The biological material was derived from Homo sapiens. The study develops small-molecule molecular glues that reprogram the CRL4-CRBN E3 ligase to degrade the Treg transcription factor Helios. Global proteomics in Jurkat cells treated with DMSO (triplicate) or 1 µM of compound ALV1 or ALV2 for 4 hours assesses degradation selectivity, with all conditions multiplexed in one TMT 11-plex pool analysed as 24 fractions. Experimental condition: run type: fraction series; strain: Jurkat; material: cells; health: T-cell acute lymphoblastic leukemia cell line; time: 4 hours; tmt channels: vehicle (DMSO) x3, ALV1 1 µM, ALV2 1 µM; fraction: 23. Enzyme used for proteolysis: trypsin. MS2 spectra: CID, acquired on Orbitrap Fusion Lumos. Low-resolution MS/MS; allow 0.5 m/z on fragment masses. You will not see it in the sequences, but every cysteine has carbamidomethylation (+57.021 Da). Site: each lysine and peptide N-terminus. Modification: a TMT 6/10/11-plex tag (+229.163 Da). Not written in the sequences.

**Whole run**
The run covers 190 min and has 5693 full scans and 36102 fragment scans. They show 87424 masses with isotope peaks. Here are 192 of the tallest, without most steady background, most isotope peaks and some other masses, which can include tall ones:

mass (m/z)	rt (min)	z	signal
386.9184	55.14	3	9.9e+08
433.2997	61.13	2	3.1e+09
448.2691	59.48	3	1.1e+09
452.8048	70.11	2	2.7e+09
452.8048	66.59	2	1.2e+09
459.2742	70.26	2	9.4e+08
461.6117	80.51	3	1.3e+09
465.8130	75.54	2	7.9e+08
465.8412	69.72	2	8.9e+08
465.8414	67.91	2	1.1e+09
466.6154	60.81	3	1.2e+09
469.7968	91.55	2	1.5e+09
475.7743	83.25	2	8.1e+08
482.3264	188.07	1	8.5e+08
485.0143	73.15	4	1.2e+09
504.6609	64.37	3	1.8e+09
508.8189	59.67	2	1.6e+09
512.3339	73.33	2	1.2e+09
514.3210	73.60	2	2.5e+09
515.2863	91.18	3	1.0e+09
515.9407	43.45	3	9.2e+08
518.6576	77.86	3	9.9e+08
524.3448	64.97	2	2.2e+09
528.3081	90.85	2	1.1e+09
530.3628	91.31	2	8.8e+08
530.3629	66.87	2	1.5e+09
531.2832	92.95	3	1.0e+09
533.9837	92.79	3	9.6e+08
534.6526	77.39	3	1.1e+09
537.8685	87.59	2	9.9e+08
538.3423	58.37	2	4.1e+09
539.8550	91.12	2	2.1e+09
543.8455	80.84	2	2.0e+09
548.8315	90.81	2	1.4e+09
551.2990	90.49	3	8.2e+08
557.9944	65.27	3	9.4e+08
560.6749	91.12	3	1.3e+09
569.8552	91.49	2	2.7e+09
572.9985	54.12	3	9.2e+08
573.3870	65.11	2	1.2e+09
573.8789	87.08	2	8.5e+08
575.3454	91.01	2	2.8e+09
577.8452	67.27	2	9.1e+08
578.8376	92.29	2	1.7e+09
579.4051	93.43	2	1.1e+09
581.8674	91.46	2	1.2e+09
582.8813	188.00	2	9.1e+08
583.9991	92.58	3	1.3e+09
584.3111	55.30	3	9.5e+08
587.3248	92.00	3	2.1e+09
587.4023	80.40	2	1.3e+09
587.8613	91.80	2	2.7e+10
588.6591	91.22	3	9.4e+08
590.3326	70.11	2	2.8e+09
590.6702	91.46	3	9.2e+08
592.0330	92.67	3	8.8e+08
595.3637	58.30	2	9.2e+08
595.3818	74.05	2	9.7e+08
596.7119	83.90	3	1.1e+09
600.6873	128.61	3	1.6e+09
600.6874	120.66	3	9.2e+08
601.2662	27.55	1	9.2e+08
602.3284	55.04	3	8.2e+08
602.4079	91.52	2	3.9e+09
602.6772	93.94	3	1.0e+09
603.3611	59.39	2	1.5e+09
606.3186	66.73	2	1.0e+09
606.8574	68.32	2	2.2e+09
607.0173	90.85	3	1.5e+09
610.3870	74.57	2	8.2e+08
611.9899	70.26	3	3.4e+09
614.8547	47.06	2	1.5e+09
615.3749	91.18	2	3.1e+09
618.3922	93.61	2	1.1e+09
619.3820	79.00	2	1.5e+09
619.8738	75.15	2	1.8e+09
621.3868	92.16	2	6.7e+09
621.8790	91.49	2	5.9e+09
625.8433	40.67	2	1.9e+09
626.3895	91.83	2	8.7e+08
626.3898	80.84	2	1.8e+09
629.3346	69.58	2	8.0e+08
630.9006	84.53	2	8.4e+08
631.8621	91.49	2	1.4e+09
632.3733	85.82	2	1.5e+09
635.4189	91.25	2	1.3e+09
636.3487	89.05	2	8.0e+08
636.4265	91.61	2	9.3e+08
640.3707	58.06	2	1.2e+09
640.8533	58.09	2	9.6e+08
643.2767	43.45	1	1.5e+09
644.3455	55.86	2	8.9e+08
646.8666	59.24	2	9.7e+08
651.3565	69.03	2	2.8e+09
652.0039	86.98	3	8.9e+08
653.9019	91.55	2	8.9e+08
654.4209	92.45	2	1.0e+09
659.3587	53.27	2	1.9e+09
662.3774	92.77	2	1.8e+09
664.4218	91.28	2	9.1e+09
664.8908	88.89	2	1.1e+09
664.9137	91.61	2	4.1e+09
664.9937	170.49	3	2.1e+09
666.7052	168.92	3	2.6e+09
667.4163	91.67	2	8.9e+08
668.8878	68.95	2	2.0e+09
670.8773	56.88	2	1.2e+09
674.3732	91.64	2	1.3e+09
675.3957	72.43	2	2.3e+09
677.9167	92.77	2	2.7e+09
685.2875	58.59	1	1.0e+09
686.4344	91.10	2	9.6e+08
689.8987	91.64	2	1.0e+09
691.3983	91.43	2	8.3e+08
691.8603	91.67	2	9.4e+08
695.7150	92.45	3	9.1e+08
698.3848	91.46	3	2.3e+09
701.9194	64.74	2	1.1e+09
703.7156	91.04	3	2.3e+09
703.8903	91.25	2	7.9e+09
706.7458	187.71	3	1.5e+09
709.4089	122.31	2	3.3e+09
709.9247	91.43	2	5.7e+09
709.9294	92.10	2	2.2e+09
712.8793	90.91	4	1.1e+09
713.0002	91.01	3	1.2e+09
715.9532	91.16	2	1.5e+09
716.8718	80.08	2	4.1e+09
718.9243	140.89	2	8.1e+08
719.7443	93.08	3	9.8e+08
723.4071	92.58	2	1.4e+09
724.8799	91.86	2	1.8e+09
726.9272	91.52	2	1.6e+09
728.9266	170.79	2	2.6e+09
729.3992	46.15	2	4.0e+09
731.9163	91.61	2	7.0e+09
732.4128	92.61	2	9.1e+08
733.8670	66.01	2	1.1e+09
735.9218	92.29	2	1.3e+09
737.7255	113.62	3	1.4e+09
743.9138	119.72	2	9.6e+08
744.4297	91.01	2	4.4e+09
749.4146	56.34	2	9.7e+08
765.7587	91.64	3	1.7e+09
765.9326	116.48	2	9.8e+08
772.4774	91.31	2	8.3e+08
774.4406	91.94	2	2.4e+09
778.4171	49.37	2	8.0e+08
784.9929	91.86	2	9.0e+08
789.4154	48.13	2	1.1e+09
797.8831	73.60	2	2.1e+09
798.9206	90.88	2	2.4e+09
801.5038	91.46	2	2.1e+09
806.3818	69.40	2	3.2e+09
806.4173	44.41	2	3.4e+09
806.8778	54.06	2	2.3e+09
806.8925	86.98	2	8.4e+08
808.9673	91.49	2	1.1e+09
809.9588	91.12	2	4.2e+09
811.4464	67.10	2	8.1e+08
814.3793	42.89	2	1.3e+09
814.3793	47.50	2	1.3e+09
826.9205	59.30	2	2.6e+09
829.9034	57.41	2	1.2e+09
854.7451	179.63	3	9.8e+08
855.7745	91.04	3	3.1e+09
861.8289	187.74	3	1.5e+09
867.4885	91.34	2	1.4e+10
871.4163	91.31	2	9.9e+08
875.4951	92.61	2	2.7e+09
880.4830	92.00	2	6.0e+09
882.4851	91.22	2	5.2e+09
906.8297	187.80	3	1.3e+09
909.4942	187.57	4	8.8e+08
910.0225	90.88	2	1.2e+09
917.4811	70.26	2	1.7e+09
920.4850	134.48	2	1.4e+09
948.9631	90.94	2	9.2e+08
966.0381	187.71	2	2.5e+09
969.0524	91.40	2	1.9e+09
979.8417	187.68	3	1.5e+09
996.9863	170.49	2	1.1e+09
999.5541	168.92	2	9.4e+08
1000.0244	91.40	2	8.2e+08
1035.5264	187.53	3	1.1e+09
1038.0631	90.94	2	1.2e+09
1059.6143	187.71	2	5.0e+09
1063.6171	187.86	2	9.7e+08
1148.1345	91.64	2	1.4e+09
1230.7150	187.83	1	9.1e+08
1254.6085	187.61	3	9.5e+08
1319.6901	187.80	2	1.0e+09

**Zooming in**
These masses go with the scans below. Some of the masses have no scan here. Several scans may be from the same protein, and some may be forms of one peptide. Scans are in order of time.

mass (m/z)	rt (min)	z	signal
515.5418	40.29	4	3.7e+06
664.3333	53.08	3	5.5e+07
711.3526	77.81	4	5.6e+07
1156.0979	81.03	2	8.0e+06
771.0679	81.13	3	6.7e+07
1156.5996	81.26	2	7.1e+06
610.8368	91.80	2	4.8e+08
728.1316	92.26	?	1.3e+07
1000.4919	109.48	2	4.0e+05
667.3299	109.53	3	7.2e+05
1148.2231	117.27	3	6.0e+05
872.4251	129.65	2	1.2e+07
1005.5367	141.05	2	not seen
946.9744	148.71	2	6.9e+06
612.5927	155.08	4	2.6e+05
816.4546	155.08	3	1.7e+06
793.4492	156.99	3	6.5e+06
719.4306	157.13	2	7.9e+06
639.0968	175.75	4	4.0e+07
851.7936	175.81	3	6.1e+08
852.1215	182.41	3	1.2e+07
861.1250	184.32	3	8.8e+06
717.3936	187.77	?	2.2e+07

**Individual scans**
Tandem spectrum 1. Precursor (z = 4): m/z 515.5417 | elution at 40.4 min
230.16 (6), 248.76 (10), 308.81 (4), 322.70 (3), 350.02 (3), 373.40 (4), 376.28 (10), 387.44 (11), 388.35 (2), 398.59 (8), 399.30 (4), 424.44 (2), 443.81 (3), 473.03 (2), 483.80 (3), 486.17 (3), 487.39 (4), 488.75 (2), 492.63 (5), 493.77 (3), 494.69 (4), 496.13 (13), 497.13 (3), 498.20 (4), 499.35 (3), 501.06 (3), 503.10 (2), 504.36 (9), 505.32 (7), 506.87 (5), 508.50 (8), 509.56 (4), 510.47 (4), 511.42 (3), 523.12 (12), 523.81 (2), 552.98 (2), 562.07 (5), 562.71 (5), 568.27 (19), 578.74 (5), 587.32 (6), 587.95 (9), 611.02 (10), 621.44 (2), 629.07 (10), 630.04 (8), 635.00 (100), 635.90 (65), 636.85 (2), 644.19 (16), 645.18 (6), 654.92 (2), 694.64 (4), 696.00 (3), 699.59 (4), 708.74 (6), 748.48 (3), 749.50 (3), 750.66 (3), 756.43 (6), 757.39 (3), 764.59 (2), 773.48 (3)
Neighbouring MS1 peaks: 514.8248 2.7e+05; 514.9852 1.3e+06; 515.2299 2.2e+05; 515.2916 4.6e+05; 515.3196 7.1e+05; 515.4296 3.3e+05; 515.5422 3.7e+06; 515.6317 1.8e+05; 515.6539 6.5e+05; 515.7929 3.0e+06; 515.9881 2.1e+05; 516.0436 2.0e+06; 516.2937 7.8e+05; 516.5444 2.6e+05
Assigned peaks: none
Matches: none found

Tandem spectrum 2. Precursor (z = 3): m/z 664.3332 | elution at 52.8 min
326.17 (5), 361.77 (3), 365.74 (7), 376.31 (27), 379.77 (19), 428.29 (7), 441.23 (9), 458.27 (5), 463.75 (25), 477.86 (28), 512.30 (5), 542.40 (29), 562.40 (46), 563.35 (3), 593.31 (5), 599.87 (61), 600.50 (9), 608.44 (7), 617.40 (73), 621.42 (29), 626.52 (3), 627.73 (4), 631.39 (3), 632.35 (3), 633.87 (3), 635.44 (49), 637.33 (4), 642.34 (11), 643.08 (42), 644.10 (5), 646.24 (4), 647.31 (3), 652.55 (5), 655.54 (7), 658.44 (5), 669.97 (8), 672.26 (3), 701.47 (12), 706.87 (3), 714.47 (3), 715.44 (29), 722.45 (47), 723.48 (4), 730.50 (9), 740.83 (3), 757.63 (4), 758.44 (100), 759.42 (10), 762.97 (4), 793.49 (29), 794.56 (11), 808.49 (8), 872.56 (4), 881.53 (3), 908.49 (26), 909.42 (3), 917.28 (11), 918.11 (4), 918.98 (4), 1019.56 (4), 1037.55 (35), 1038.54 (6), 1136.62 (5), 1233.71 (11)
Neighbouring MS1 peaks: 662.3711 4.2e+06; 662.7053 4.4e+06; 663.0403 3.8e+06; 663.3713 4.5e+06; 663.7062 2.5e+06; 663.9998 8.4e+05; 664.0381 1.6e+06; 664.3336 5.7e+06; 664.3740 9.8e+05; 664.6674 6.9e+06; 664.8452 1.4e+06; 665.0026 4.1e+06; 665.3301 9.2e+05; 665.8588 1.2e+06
Assigned peaks: 361.77 = y3(2+); 376.31 = y1; 379.77 = b4(2+); 428.29 = b5(2+); 441.23 = b2-17; 458.27 = b2; 477.86 = b6(2+); 542.40 = b7(2+); 562.40 = y2; 563.35 = y2 M+1; 593.31 = a3; 599.87 = b8(2+); 617.40 = y8(2+); 621.42 = b3; 635.44 = b9(2+); 715.44 = b10(2+); 722.45 = y3; 723.48 = y3 M+1; 730.50 = a4; 758.44 = b4; 759.42 = b4 M+1; 793.49 = y4; 794.56 = y4 M+1; 808.49 = b11(2+); 908.49 = y5; 909.42 = y5 M+1; 1019.56 = y6-18; 1037.55 = y6; 1038.54 = y6 M+1; 1136.62 = y7; 1233.71 = y8
Matches:
* NNYHPVEDACWK, probability 99%

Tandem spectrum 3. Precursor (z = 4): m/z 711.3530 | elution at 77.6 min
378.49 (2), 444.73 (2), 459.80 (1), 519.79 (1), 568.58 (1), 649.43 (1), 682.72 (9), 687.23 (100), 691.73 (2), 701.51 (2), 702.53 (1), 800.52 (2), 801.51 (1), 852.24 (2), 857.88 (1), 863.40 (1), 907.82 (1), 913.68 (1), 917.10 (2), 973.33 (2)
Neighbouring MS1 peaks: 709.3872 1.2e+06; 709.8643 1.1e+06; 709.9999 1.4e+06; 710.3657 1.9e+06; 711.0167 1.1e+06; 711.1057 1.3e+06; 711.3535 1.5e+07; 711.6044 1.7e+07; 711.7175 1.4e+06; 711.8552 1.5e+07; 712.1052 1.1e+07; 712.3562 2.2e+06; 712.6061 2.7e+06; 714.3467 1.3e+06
Assigned peaks: 687.23 = parent-98(4+); 800.52 = b5; 801.51 = b5 M+1
Matches:
* TIQEVLEEQS(ph)EDEDREAKR, probability 60%

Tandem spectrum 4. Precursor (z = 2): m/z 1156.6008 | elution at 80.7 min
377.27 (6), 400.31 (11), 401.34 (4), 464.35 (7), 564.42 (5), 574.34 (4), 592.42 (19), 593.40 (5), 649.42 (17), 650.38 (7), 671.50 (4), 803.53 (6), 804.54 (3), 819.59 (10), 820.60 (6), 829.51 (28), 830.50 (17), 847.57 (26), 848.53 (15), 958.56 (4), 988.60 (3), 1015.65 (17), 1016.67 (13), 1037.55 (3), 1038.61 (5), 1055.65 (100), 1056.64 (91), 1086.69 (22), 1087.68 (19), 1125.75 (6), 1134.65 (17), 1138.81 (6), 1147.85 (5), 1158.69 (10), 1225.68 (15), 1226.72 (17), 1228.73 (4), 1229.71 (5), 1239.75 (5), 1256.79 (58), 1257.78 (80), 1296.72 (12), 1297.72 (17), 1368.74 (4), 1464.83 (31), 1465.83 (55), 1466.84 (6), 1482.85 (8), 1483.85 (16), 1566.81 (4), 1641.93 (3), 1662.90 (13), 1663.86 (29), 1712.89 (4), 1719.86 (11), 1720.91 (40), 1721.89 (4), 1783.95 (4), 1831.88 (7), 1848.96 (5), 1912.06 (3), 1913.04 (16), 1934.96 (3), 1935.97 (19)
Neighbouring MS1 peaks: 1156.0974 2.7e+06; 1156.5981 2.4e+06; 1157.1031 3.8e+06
Assigned peaks: 377.27 = b1; 400.31 = y4; 401.34 = y4 M+1; 464.35 = b2; 593.40 = b3; 650.38 = b4; 671.50 = y7; 829.51 = y9; 848.53 = b6; 958.56 = y10; 988.60 = a8; 1037.55 = y11-18; 1038.61 = y11-17; 1055.65 = y11; 1087.68 = b9; 1147.85 = parent-18(2+); 1158.69 = b10; 1225.68 = y13; 1229.71 = a11; 1239.75 = b11-18; 1257.78 = b11; 1296.72 = y14; 1464.83 = y16; 1465.83 = b13-18; 1483.85 = b13; 1641.93 = b15; 1662.90 = y18; 1712.89 = b16; 1719.86 = y19; 1783.95 = b17; 1831.88 = y20-17; 1848.96 = y20; 1913.04 = b18; 1935.97 = y21
Matches:
* FSQ(deam)GPTPAAAVPEGTAAEGAPR, probability 75%
* FSQGPTPAAAVPEGTAAEGAPR picked at isotope +1, probability 15%

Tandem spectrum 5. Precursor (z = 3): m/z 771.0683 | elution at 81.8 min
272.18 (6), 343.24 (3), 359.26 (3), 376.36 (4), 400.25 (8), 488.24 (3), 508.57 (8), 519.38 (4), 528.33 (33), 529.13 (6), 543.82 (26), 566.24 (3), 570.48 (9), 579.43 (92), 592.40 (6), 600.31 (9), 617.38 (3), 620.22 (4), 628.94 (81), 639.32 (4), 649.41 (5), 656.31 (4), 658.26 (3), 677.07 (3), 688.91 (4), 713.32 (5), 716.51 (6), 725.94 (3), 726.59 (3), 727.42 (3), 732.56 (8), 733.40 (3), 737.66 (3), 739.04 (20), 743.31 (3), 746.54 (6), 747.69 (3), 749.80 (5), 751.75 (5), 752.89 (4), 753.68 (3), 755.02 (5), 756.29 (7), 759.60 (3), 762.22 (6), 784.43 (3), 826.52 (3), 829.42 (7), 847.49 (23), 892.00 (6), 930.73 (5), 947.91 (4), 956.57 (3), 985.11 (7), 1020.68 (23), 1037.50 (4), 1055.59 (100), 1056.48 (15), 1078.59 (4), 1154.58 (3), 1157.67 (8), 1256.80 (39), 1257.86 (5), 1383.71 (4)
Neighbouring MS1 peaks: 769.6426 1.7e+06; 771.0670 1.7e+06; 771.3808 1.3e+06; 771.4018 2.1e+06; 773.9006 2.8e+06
Assigned peaks: 272.18 = y2; 343.24 = y3; 400.25 = y4; 508.57 = b8(2+); 528.33 = y11(2+); 543.82 = b9(2+); 570.48 = b10-18(2+); 579.43 = b10(2+); 592.40 = b3; 600.31 = y6; 628.94 = b11(2+); 649.41 = b4; 746.54 = b5; 747.69 = b5 M+1; 829.42 = y9; 847.49 = b6; 892.00 = b17(2+); 956.57 = b18(2+); 985.11 = b19(2+); 1020.68 = b20(2+); 1037.50 = y11-18; 1055.59 = y11; 1056.48 = y11 M+1; 1154.58 = y12; 1157.67 = b10; 1256.80 = b11; 1257.86 = b11 M+1
Matches:
* FSQGPTPAAAVPEGTAAEGAPR, probability 99%

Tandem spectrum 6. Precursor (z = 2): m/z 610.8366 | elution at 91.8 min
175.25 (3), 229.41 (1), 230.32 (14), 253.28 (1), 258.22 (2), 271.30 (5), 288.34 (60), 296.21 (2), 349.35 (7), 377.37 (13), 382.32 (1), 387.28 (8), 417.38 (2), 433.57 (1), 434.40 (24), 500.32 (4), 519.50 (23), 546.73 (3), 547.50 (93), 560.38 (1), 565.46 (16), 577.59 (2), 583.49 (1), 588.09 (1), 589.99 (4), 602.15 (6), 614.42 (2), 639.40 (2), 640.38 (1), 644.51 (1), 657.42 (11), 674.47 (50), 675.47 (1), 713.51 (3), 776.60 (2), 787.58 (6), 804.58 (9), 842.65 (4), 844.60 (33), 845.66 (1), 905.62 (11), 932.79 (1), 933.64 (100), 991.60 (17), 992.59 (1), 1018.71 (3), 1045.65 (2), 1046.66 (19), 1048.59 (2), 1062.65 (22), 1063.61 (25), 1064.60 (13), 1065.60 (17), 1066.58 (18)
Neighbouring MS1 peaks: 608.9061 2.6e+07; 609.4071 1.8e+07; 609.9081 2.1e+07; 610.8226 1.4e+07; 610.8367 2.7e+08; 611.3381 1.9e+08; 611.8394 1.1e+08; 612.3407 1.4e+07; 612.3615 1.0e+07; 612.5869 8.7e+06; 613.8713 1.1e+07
Assigned peaks: 175.25 = y1; 271.30 = y2-17; 288.34 = y2; 349.35 = a1; 377.37 = b1; 434.40 = b2; 519.50 = a3; 547.50 = b3; 577.59 = y4; 602.15 = parent-18(2+); 644.51 = b4; 657.42 = y5-17; 674.47 = y5; 675.47 = y5 M+1; 787.58 = y6; 804.58 = b5; 844.60 = y7; 845.66 = y7 M+1; 905.62 = a6; 933.64 = b6; 1018.71 = a7; 1046.66 = b7
Matches:
* FGIPCELR, probability 99%

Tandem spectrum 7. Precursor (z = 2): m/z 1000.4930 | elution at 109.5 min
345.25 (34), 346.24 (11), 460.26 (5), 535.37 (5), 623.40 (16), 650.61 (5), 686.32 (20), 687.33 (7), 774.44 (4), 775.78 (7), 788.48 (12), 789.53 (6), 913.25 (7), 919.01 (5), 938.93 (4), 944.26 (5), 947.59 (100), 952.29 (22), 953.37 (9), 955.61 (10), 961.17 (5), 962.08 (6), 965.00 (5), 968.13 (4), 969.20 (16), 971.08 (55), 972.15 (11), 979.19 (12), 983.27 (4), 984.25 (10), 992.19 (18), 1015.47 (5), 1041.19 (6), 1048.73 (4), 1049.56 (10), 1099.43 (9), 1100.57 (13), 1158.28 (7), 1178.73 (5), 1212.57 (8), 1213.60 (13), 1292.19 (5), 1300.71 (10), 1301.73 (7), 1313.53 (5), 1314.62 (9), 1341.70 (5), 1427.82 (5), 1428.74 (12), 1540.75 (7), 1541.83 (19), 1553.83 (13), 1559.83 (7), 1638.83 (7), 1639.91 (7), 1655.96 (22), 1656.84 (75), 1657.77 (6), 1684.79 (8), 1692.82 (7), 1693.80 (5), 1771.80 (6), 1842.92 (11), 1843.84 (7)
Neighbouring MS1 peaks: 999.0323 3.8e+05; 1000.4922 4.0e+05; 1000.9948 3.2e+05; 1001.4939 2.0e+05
Assigned peaks: 345.25 = y3; 460.26 = y4; 535.37 = b3; 788.48 = y7; 789.53 = y7 M+1; 952.29 = b6; 953.37 = b6 M+1; 1048.73 = y9; 1099.43 = b7; 1212.57 = b8; 1313.53 = b9; 1427.82 = b10; 1540.75 = b11; 1638.83 = b12-17; 1639.91 = b12-17 M+1; 1655.96 = b12; 1684.79 = a13
Matches:
* SMSCQEFITNLN(deam)GLR, probability 98%

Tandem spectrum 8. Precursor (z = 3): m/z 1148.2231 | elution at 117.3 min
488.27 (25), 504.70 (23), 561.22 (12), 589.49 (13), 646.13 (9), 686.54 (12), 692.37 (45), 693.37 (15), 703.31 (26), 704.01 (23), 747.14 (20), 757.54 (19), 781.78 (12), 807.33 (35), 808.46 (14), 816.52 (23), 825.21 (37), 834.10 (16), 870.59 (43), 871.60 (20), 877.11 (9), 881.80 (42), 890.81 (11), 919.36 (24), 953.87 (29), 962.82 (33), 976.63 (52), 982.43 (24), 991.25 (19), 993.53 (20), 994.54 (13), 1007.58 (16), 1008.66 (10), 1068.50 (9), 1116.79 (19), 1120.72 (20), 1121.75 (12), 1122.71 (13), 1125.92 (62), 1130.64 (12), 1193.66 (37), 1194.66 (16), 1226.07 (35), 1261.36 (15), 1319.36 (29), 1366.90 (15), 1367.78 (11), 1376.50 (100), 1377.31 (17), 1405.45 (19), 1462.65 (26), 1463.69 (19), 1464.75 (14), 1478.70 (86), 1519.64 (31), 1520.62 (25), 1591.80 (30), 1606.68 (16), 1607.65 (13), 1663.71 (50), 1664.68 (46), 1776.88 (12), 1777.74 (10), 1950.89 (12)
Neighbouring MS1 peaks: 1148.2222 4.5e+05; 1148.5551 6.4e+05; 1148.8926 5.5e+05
Assigned peaks: 488.27 = y4; 589.49 = b9(2+); 646.13 = b10(2+); 686.54 = b4; 692.37 = y6; 693.37 = y6 M+1; 747.14 = b12(2+); 757.54 = b5; 807.33 = y7; 808.46 = y7 M+1; 834.10 = b14(2+); 870.59 = b6; 871.60 = b6 M+1; 919.36 = b16(2+); 962.82 = b17(2+) or y29(3+); 991.25 = b18(2+); 993.53 = y9; 994.54 = y9 M+1; 1007.58 = b7; 1008.66 = b7 M+1; 1116.79 = b21-18(2+); 1120.72 = b8; 1121.75 = b8 M+1; 1125.92 = b21(2+); 1193.66 = y11; 1194.66 = y11 M+1; 1226.07 = b23(2+); 1261.36 = b24(2+); 1376.50 = b26(2+); 1462.65 = y14; 1463.69 = y14 M+1; 1478.70 = b28(2+); 1519.64 = y15; 1520.62 = y15 M+1; 1606.68 = y16; 1607.65 = y16 M+1; 1663.71 = y17; 1664.68 = y17 M+1; 1776.88 = y18; 1777.74 = y18 M+1; 1950.89 = y20
Matches:
* SQLQALHIGLDSSSIGSGPGDAEADDGFPESR, probability 99%

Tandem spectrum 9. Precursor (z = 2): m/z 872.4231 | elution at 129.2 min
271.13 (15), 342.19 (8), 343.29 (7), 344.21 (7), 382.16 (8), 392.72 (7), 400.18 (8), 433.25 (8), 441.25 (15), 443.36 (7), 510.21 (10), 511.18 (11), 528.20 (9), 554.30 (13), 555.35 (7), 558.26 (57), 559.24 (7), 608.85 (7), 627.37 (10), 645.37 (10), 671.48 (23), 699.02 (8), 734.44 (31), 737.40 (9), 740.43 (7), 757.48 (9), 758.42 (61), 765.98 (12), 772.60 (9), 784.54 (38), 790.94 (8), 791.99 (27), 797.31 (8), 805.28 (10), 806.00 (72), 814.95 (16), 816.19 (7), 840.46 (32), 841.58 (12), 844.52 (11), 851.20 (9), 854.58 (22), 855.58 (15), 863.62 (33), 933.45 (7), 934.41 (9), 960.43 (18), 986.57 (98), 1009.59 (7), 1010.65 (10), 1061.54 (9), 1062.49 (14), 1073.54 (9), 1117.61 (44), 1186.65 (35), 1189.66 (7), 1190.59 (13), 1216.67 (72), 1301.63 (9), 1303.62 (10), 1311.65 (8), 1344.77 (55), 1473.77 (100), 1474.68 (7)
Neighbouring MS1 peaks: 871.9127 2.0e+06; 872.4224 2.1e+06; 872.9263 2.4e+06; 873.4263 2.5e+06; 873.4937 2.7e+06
Assigned peaks: 271.13 = y2; 344.21 = b1; 382.16 = y3-18; 400.18 = y3; 443.36 = b2; 510.21 = y4-18; 511.18 = y4-17; 528.20 = y4; 558.26 = b3; 559.24 = b3 M+1; 627.37 = y5; 671.48 = b4; 740.43 = y6-18; 758.42 = y6; 784.54 = b5; 806.00 = b12(2+); 854.58 = b6-17; 855.58 = b6-17 M+1; 863.62 = parent-18(2+); 960.43 = y8; 986.57 = b7; 1073.54 = y9; 1117.61 = b8; 1186.65 = y10; 1216.67 = b9; 1301.63 = y11; 1344.77 = b10; 1473.77 = b11; 1474.68 = b11 M+1
Matches:
* NVDLLSDMVQEHD, probability 99%

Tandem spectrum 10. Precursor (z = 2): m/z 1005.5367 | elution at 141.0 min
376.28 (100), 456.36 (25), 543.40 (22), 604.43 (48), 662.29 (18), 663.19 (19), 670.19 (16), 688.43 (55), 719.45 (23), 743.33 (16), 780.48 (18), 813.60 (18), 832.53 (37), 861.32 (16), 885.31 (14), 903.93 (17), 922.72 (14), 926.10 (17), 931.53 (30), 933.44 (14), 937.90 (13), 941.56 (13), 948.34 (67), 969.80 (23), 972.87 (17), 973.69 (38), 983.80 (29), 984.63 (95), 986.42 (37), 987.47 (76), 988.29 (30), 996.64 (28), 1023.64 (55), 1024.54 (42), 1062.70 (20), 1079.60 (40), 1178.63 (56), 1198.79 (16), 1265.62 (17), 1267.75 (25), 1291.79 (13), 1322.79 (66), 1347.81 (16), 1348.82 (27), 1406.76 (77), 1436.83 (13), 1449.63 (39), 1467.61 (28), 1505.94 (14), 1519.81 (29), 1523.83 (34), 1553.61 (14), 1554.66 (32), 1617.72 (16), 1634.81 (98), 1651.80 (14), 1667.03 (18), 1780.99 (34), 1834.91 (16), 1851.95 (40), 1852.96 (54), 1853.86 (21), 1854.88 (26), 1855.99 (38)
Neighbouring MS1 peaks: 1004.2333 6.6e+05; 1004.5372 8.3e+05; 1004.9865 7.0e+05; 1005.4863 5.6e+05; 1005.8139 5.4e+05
Assigned peaks: 376.28 = y1; 604.43 = y3; 688.43 = b4; 719.45 = y4; 832.53 = y5; 931.53 = y6; 996.64 = parent-18(2+); 1062.70 = y7; 1079.60 = b7; 1178.63 = b8; 1291.79 = b9; 1322.79 = y9; 1406.76 = b10; 1436.83 = y10; 1519.81 = b11; 1523.83 = y11; 1617.72 = b12-17; 1634.81 = b12; 1651.80 = y12
Matches:
* EQSNPYMVLDIDK, probability 99%

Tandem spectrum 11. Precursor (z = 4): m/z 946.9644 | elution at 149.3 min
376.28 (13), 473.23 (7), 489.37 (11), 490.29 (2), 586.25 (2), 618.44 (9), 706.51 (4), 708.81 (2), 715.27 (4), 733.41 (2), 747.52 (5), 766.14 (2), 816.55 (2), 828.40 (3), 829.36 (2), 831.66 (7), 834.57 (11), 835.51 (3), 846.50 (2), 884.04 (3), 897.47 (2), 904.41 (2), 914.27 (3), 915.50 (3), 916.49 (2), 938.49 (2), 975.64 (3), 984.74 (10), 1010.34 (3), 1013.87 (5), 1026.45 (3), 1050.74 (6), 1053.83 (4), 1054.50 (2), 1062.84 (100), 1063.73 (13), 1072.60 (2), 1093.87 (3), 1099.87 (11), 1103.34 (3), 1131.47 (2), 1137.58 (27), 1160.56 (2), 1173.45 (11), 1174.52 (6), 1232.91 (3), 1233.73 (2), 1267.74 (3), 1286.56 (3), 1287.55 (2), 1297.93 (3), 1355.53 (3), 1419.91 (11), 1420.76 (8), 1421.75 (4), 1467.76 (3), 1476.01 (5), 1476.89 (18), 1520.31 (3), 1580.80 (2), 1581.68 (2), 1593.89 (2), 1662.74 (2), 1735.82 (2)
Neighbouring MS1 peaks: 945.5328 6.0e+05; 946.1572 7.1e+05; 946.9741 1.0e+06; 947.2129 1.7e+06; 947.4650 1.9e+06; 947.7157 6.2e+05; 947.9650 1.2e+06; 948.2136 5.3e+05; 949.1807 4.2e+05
Assigned peaks: 376.28 = y1; 489.37 = y2; 490.29 = y2 M+1; 618.44 = y3; 706.51 = b4; 747.52 = y4; 816.55 = y5-18; 831.66 = y12(2+); 834.57 = y5; 835.51 = y5 M+1; 884.04 = b12(2+); 1010.34 = y13(2+); 1062.84 = b13(2+); 1103.34 = y14(2+); 1297.93 = b17(2+); 1419.91 = b19(2+); 1580.80 = b11; 1581.68 = b11 M+1
Matches:
* AIYEPTEEECEWKPDEEDEISEELK, probability 99%

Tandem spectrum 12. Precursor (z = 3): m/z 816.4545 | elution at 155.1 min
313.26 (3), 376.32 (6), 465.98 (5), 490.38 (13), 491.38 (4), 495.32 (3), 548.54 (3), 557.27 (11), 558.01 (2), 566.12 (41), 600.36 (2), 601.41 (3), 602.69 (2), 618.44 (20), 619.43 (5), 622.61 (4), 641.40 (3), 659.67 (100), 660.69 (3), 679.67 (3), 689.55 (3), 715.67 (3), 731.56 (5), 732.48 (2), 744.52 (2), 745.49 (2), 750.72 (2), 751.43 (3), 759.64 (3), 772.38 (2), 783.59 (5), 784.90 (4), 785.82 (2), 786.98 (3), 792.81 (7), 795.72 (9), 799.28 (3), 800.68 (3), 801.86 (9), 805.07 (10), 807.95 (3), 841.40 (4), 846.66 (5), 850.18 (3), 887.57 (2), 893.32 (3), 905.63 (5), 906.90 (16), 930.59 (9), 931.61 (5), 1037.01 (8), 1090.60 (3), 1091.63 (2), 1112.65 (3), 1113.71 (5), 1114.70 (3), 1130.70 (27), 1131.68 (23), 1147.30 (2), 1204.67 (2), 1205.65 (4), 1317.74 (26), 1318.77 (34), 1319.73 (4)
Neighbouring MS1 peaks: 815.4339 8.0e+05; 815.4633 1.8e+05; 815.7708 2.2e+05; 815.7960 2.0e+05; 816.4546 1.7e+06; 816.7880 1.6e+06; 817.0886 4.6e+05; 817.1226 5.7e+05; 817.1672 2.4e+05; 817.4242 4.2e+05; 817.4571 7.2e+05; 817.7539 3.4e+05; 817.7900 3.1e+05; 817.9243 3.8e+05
Assigned peaks: 376.32 = y1; 490.38 = y2 or b2; 557.27 = y8-17(2+) or y8-18(2+); 566.12 = y8(2+); 618.44 = y3 or b3; 622.61 = y9(2+); 659.67 = b9(2+); 679.67 = y10(2+); 689.55 = b4; 731.56 = y4; 732.48 = y4 M+1; 759.64 = y11(2+); 887.57 = y6-18; 905.63 = y6; 930.59 = b6; 931.61 = b6 M+1; 1090.60 = b7; 1091.63 = b7 M+1; 1112.65 = y8-18; 1113.71 = y8-17; 1114.70 = y8-17 M+1; 1130.70 = y8; 1131.68 = y8 M+1; 1204.67 = b8; 1317.74 = b9
Matches:
* FLQAQLCNLPQSSLQNK, probability 99%

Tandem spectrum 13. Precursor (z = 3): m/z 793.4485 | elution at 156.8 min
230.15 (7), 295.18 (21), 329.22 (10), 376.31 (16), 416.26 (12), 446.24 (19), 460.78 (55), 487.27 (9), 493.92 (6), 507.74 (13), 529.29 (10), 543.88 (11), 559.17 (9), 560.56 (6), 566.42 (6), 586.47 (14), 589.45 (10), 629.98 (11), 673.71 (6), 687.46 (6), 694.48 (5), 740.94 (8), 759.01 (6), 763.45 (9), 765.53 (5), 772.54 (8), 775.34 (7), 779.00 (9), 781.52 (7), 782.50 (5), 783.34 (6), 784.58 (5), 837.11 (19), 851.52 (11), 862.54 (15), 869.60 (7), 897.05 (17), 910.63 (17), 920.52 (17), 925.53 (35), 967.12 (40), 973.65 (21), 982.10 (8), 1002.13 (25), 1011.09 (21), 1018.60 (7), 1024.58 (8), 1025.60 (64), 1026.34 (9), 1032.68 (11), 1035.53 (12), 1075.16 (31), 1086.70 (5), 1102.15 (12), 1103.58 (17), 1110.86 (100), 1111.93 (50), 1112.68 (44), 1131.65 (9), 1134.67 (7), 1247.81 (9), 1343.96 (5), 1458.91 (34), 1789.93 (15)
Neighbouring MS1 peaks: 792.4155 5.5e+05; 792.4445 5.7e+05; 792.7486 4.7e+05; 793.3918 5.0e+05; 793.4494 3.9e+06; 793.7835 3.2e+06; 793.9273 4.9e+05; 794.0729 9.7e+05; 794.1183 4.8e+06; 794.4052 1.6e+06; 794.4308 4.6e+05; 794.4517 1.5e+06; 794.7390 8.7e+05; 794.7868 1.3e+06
Assigned peaks: 295.18 = y3(2+); 329.22 = b1; 376.31 = y1; 416.26 = b2; 460.78 = y6(2+); 529.29 = b3; 566.42 = b9(2+); 586.47 = b4; 589.45 = y3; 687.46 = y4-17; 851.52 = b7-18; 869.60 = b7; 897.05 = y14(2+); 920.52 = y6; 925.53 = y15(2+); 982.10 = y16(2+); 1002.13 = b17(2+); 1018.60 = y7-17; 1025.60 = y17(2+); 1032.68 = b8; 1035.53 = y7; 1131.65 = b9; 1134.67 = y8; 1247.81 = y9; 1343.96 = b11; 1458.91 = b12; 1789.93 = b15
Matches:
* VSLGPVSYVLVDSEDGRK, probability 99%

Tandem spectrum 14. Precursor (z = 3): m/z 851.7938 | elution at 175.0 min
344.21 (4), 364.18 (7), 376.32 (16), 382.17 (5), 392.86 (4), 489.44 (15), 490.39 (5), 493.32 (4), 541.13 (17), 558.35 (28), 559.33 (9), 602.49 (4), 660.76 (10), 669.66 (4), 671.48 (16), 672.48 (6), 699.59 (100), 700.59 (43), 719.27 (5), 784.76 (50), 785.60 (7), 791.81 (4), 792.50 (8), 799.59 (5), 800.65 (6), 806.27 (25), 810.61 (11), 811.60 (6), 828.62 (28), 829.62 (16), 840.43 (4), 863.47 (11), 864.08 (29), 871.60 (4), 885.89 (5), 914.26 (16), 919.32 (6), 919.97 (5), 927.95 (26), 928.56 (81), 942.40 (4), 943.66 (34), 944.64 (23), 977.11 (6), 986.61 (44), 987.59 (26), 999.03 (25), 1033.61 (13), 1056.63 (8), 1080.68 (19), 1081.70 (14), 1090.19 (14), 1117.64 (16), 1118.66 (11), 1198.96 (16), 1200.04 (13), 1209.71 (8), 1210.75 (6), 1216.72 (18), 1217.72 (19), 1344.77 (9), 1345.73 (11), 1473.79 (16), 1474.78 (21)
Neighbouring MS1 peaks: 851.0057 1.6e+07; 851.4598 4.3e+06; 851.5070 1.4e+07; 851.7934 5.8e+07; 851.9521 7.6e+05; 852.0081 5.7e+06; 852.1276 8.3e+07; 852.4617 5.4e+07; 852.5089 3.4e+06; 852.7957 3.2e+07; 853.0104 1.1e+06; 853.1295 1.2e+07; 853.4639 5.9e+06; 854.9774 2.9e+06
Compared with scan 9, the neutral mass is about 809.53 Da heavier. Shared peaks include that scan's b3, b4, b7, b8, b9, b10, b11 and b12(2+). Moved by the same mass: scan 9's y2 to 1080.68 (y7 here), y3 to 1209.71 (y8 here).
Assigned peaks: 344.21 = b1; 376.32 = y1; 392.86 = b5(2+); 489.44 = y2; 490.39 = y2 M+1; 541.13 = y7(2+); 558.35 = b3; 559.33 = b3 M+1; 602.49 = y3; 669.66 = y9(2+); 671.48 = b4; 672.48 = b4 M+1; 699.59 = y4; 700.59 = y4 M+1; 784.76 = y11(2+); 806.27 = b12(2+); 810.61 = y5-18; 828.62 = y5; 829.62 = y5 M+1; 863.47 = b13(2+); 871.60 = b6; 927.95 = b14(2+); 943.66 = y6; 944.64 = y6 M+1; 986.61 = b7; 987.59 = b7 M+1; 999.03 = y15(2+); 1080.68 = y7; 1081.70 = y7 M+1; 1117.64 = b8; 1118.66 = b8 M+1; 1209.71 = y8; 1210.75 = y8 M+1; 1216.72 = b9; 1344.77 = b10; 1473.79 = b11
Matches:
* NVDLLSDMVQEHDEPILK, probability 99%

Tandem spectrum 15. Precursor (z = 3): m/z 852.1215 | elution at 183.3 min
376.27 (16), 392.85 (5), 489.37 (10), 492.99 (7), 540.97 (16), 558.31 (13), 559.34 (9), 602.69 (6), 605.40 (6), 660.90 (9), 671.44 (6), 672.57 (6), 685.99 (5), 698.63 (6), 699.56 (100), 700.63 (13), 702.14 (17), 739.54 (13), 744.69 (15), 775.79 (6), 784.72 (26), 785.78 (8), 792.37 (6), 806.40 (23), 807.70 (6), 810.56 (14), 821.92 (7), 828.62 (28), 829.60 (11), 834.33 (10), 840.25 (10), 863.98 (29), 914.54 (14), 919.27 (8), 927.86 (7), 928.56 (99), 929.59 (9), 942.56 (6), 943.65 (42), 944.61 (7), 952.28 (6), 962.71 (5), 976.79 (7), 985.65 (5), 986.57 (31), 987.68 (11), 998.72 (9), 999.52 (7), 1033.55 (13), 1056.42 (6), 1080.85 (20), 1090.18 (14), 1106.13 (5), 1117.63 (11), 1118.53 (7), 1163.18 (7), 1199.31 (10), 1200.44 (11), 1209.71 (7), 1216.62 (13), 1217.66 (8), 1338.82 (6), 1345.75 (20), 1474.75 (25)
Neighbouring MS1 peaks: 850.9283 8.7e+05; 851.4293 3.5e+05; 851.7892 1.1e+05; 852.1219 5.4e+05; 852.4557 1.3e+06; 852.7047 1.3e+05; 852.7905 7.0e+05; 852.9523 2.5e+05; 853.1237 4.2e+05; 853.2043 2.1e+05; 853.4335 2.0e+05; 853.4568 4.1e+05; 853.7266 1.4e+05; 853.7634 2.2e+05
Compared with scan 14, this peptide measures about 0.98 Da heavier. Recurring here: that scan's b12(2+), y1, y2, y4, y5, y6, y7(2+) and y8.
Assigned peaks: 376.27 = y1; 489.37 = y2; 540.97 = y7(2+); 558.31 = b3; 605.40 = y8(2+); 671.44 = b4; 699.56 = y4; 700.63 = y4 M+1; 806.40 = b12(2+); 810.56 = y5-18; 828.62 = y5; 829.60 = y5 M+1; 863.98 = b13(2+); 928.56 = b14(2+); 942.56 = y14(2+); 943.65 = y6; 944.61 = y6 M+1; 986.57 = b7; 987.68 = b7 M+1; 1033.55 = b16(2+); 1090.18 = b17(2+); 1106.13 = y17(2+); 1117.63 = b8; 1118.53 = b8 M+1; 1209.71 = y8; 1216.62 = b9; 1217.66 = b9 M+1; 1338.82 = y9; 1345.75 = b10; 1474.75 = b11
Matches:
* NVDLLSDMVQ(deam)EHDEPILK, probability 98%

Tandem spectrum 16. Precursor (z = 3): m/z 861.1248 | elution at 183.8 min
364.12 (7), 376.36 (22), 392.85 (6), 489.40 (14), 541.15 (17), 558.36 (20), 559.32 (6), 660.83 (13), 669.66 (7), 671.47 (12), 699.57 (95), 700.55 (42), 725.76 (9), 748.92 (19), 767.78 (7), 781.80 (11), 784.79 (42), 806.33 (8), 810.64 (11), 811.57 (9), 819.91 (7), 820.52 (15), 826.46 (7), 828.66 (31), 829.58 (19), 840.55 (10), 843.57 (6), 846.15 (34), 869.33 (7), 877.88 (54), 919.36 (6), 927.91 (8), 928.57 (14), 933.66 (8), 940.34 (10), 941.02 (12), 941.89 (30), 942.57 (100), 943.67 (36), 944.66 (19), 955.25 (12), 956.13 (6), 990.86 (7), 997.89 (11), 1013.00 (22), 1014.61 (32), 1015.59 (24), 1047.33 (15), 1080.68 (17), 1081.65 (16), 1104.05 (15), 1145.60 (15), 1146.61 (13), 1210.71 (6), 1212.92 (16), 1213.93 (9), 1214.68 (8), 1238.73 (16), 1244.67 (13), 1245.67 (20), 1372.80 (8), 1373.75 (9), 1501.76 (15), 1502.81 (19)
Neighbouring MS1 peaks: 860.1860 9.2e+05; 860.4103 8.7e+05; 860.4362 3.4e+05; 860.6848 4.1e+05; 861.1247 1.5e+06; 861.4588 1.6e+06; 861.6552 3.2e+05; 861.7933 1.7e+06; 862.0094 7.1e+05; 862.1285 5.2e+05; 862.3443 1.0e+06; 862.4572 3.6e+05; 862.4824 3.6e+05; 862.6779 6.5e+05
Relative to scan 14, this peptide measures about 27.99 Da heavier. The peaks in common include scan 14's b5(2+), y1, y2, y4, y5, y6, y7 and y11(2+). Shifted by that mass: that scan's b7 to 1014.61, b8 to 1145.60, b9 to 1244.67, b10 to 1372.80, b11 to 1501.76.
Assigned peaks: 376.36 = y1; 392.85 = b5(2+); 489.40 = y2; 558.36 = b3; 559.32 = b3 M+1; 671.47 = b4; 699.57 = y4; 700.55 = y4 M+1; 784.79 = y11(2+); 810.64 = y5-18; 819.91 = b12(2+); 828.66 = y5; 829.58 = y5 M+1; 877.88 = b13(2+); 941.89 = b14(2+); 943.67 = y6; 944.66 = y6 M+1; 990.86 = b15(2+); 1013.00 = y15(2+); 1014.61 = b7; 1015.59 = b7 M+1; 1047.33 = b16(2+); 1080.68 = y7; 1104.05 = b17(2+); 1145.60 = b8; 1146.61 = b8 M+1; 1244.67 = b9; 1372.80 = b10; 1501.76 = b11
Matches:
* NVDLLS(fo)DMVQEHDEPILK, probability 85%

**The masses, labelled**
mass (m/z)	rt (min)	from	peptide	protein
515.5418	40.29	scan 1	unknown	-
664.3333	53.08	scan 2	NNYHPVEDACWK	LIG1
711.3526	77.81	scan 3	TIQEVLEEQS(ph)EDEDREAKR (uncertain)	LIG1, if the peptide is right
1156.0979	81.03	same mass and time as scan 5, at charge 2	FSQGPTPAAAVPEGTAAEGAPR	DUS3L
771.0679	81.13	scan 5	FSQGPTPAAAVPEGTAAEGAPR	DUS3L
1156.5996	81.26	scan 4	FSQ(deam)GPTPAAAVPEGTAAEGAPR (uncertain)	DUS3L
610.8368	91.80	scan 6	FGIPCELR	PAICS
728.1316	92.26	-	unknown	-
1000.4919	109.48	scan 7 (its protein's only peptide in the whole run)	SMSCQEFITNLN(deam)GLR	PSD4 (rests on one peptide)
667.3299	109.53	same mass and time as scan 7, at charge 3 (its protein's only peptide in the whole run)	SMSCQEFITNLN(deam)GLR	PSD4 (rests on one peptide)
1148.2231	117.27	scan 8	SQLQALHIGLDSSSIGSGPGDAEADDGFPESR	ROCK2
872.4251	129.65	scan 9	NVDLLSDMVQEHD	NAP1L1
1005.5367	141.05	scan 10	EQSNPYMVLDIDK	ROCK2
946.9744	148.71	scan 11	AIYEPTEEECEWKPDEEDEISEELK	NAP1L1
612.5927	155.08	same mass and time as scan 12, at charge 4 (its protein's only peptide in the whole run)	FLQAQLCNLPQSSLQNK	UTY (or a close relative) (rests on one peptide)
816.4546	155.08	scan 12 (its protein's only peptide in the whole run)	FLQAQLCNLPQSSLQNK	UTY (or a close relative) (rests on one peptide)
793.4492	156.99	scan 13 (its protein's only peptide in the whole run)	VSLGPVSYVLVDSEDGRK	PNMA8A (rests on one peptide)
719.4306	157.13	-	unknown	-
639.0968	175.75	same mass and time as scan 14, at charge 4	NVDLLSDMVQEHDEPILK	NAP1L1
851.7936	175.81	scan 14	NVDLLSDMVQEHDEPILK	NAP1L1
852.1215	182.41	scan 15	NVDLLSDMVQ(deam)EHDEPILK	NAP1L1
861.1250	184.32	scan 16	NVDLLS(fo)DMVQEHDEPILK	NAP1L1
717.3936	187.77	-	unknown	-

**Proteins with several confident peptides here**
- Scans 8 and 10: 2 peptides of Rho-associated protein kinase 2 (ROCK2, O75116). These scans cover residues 1121-1152 and 1192-1204 of its 1388 residues.
- Scans 9, 11, 14, 15 and 16: 3 peptides of Nucleosome assembly protein 1-like 1 (NAP1L1, P55209). These scans cover residues 123-147 and 177-194 of its 391 residues.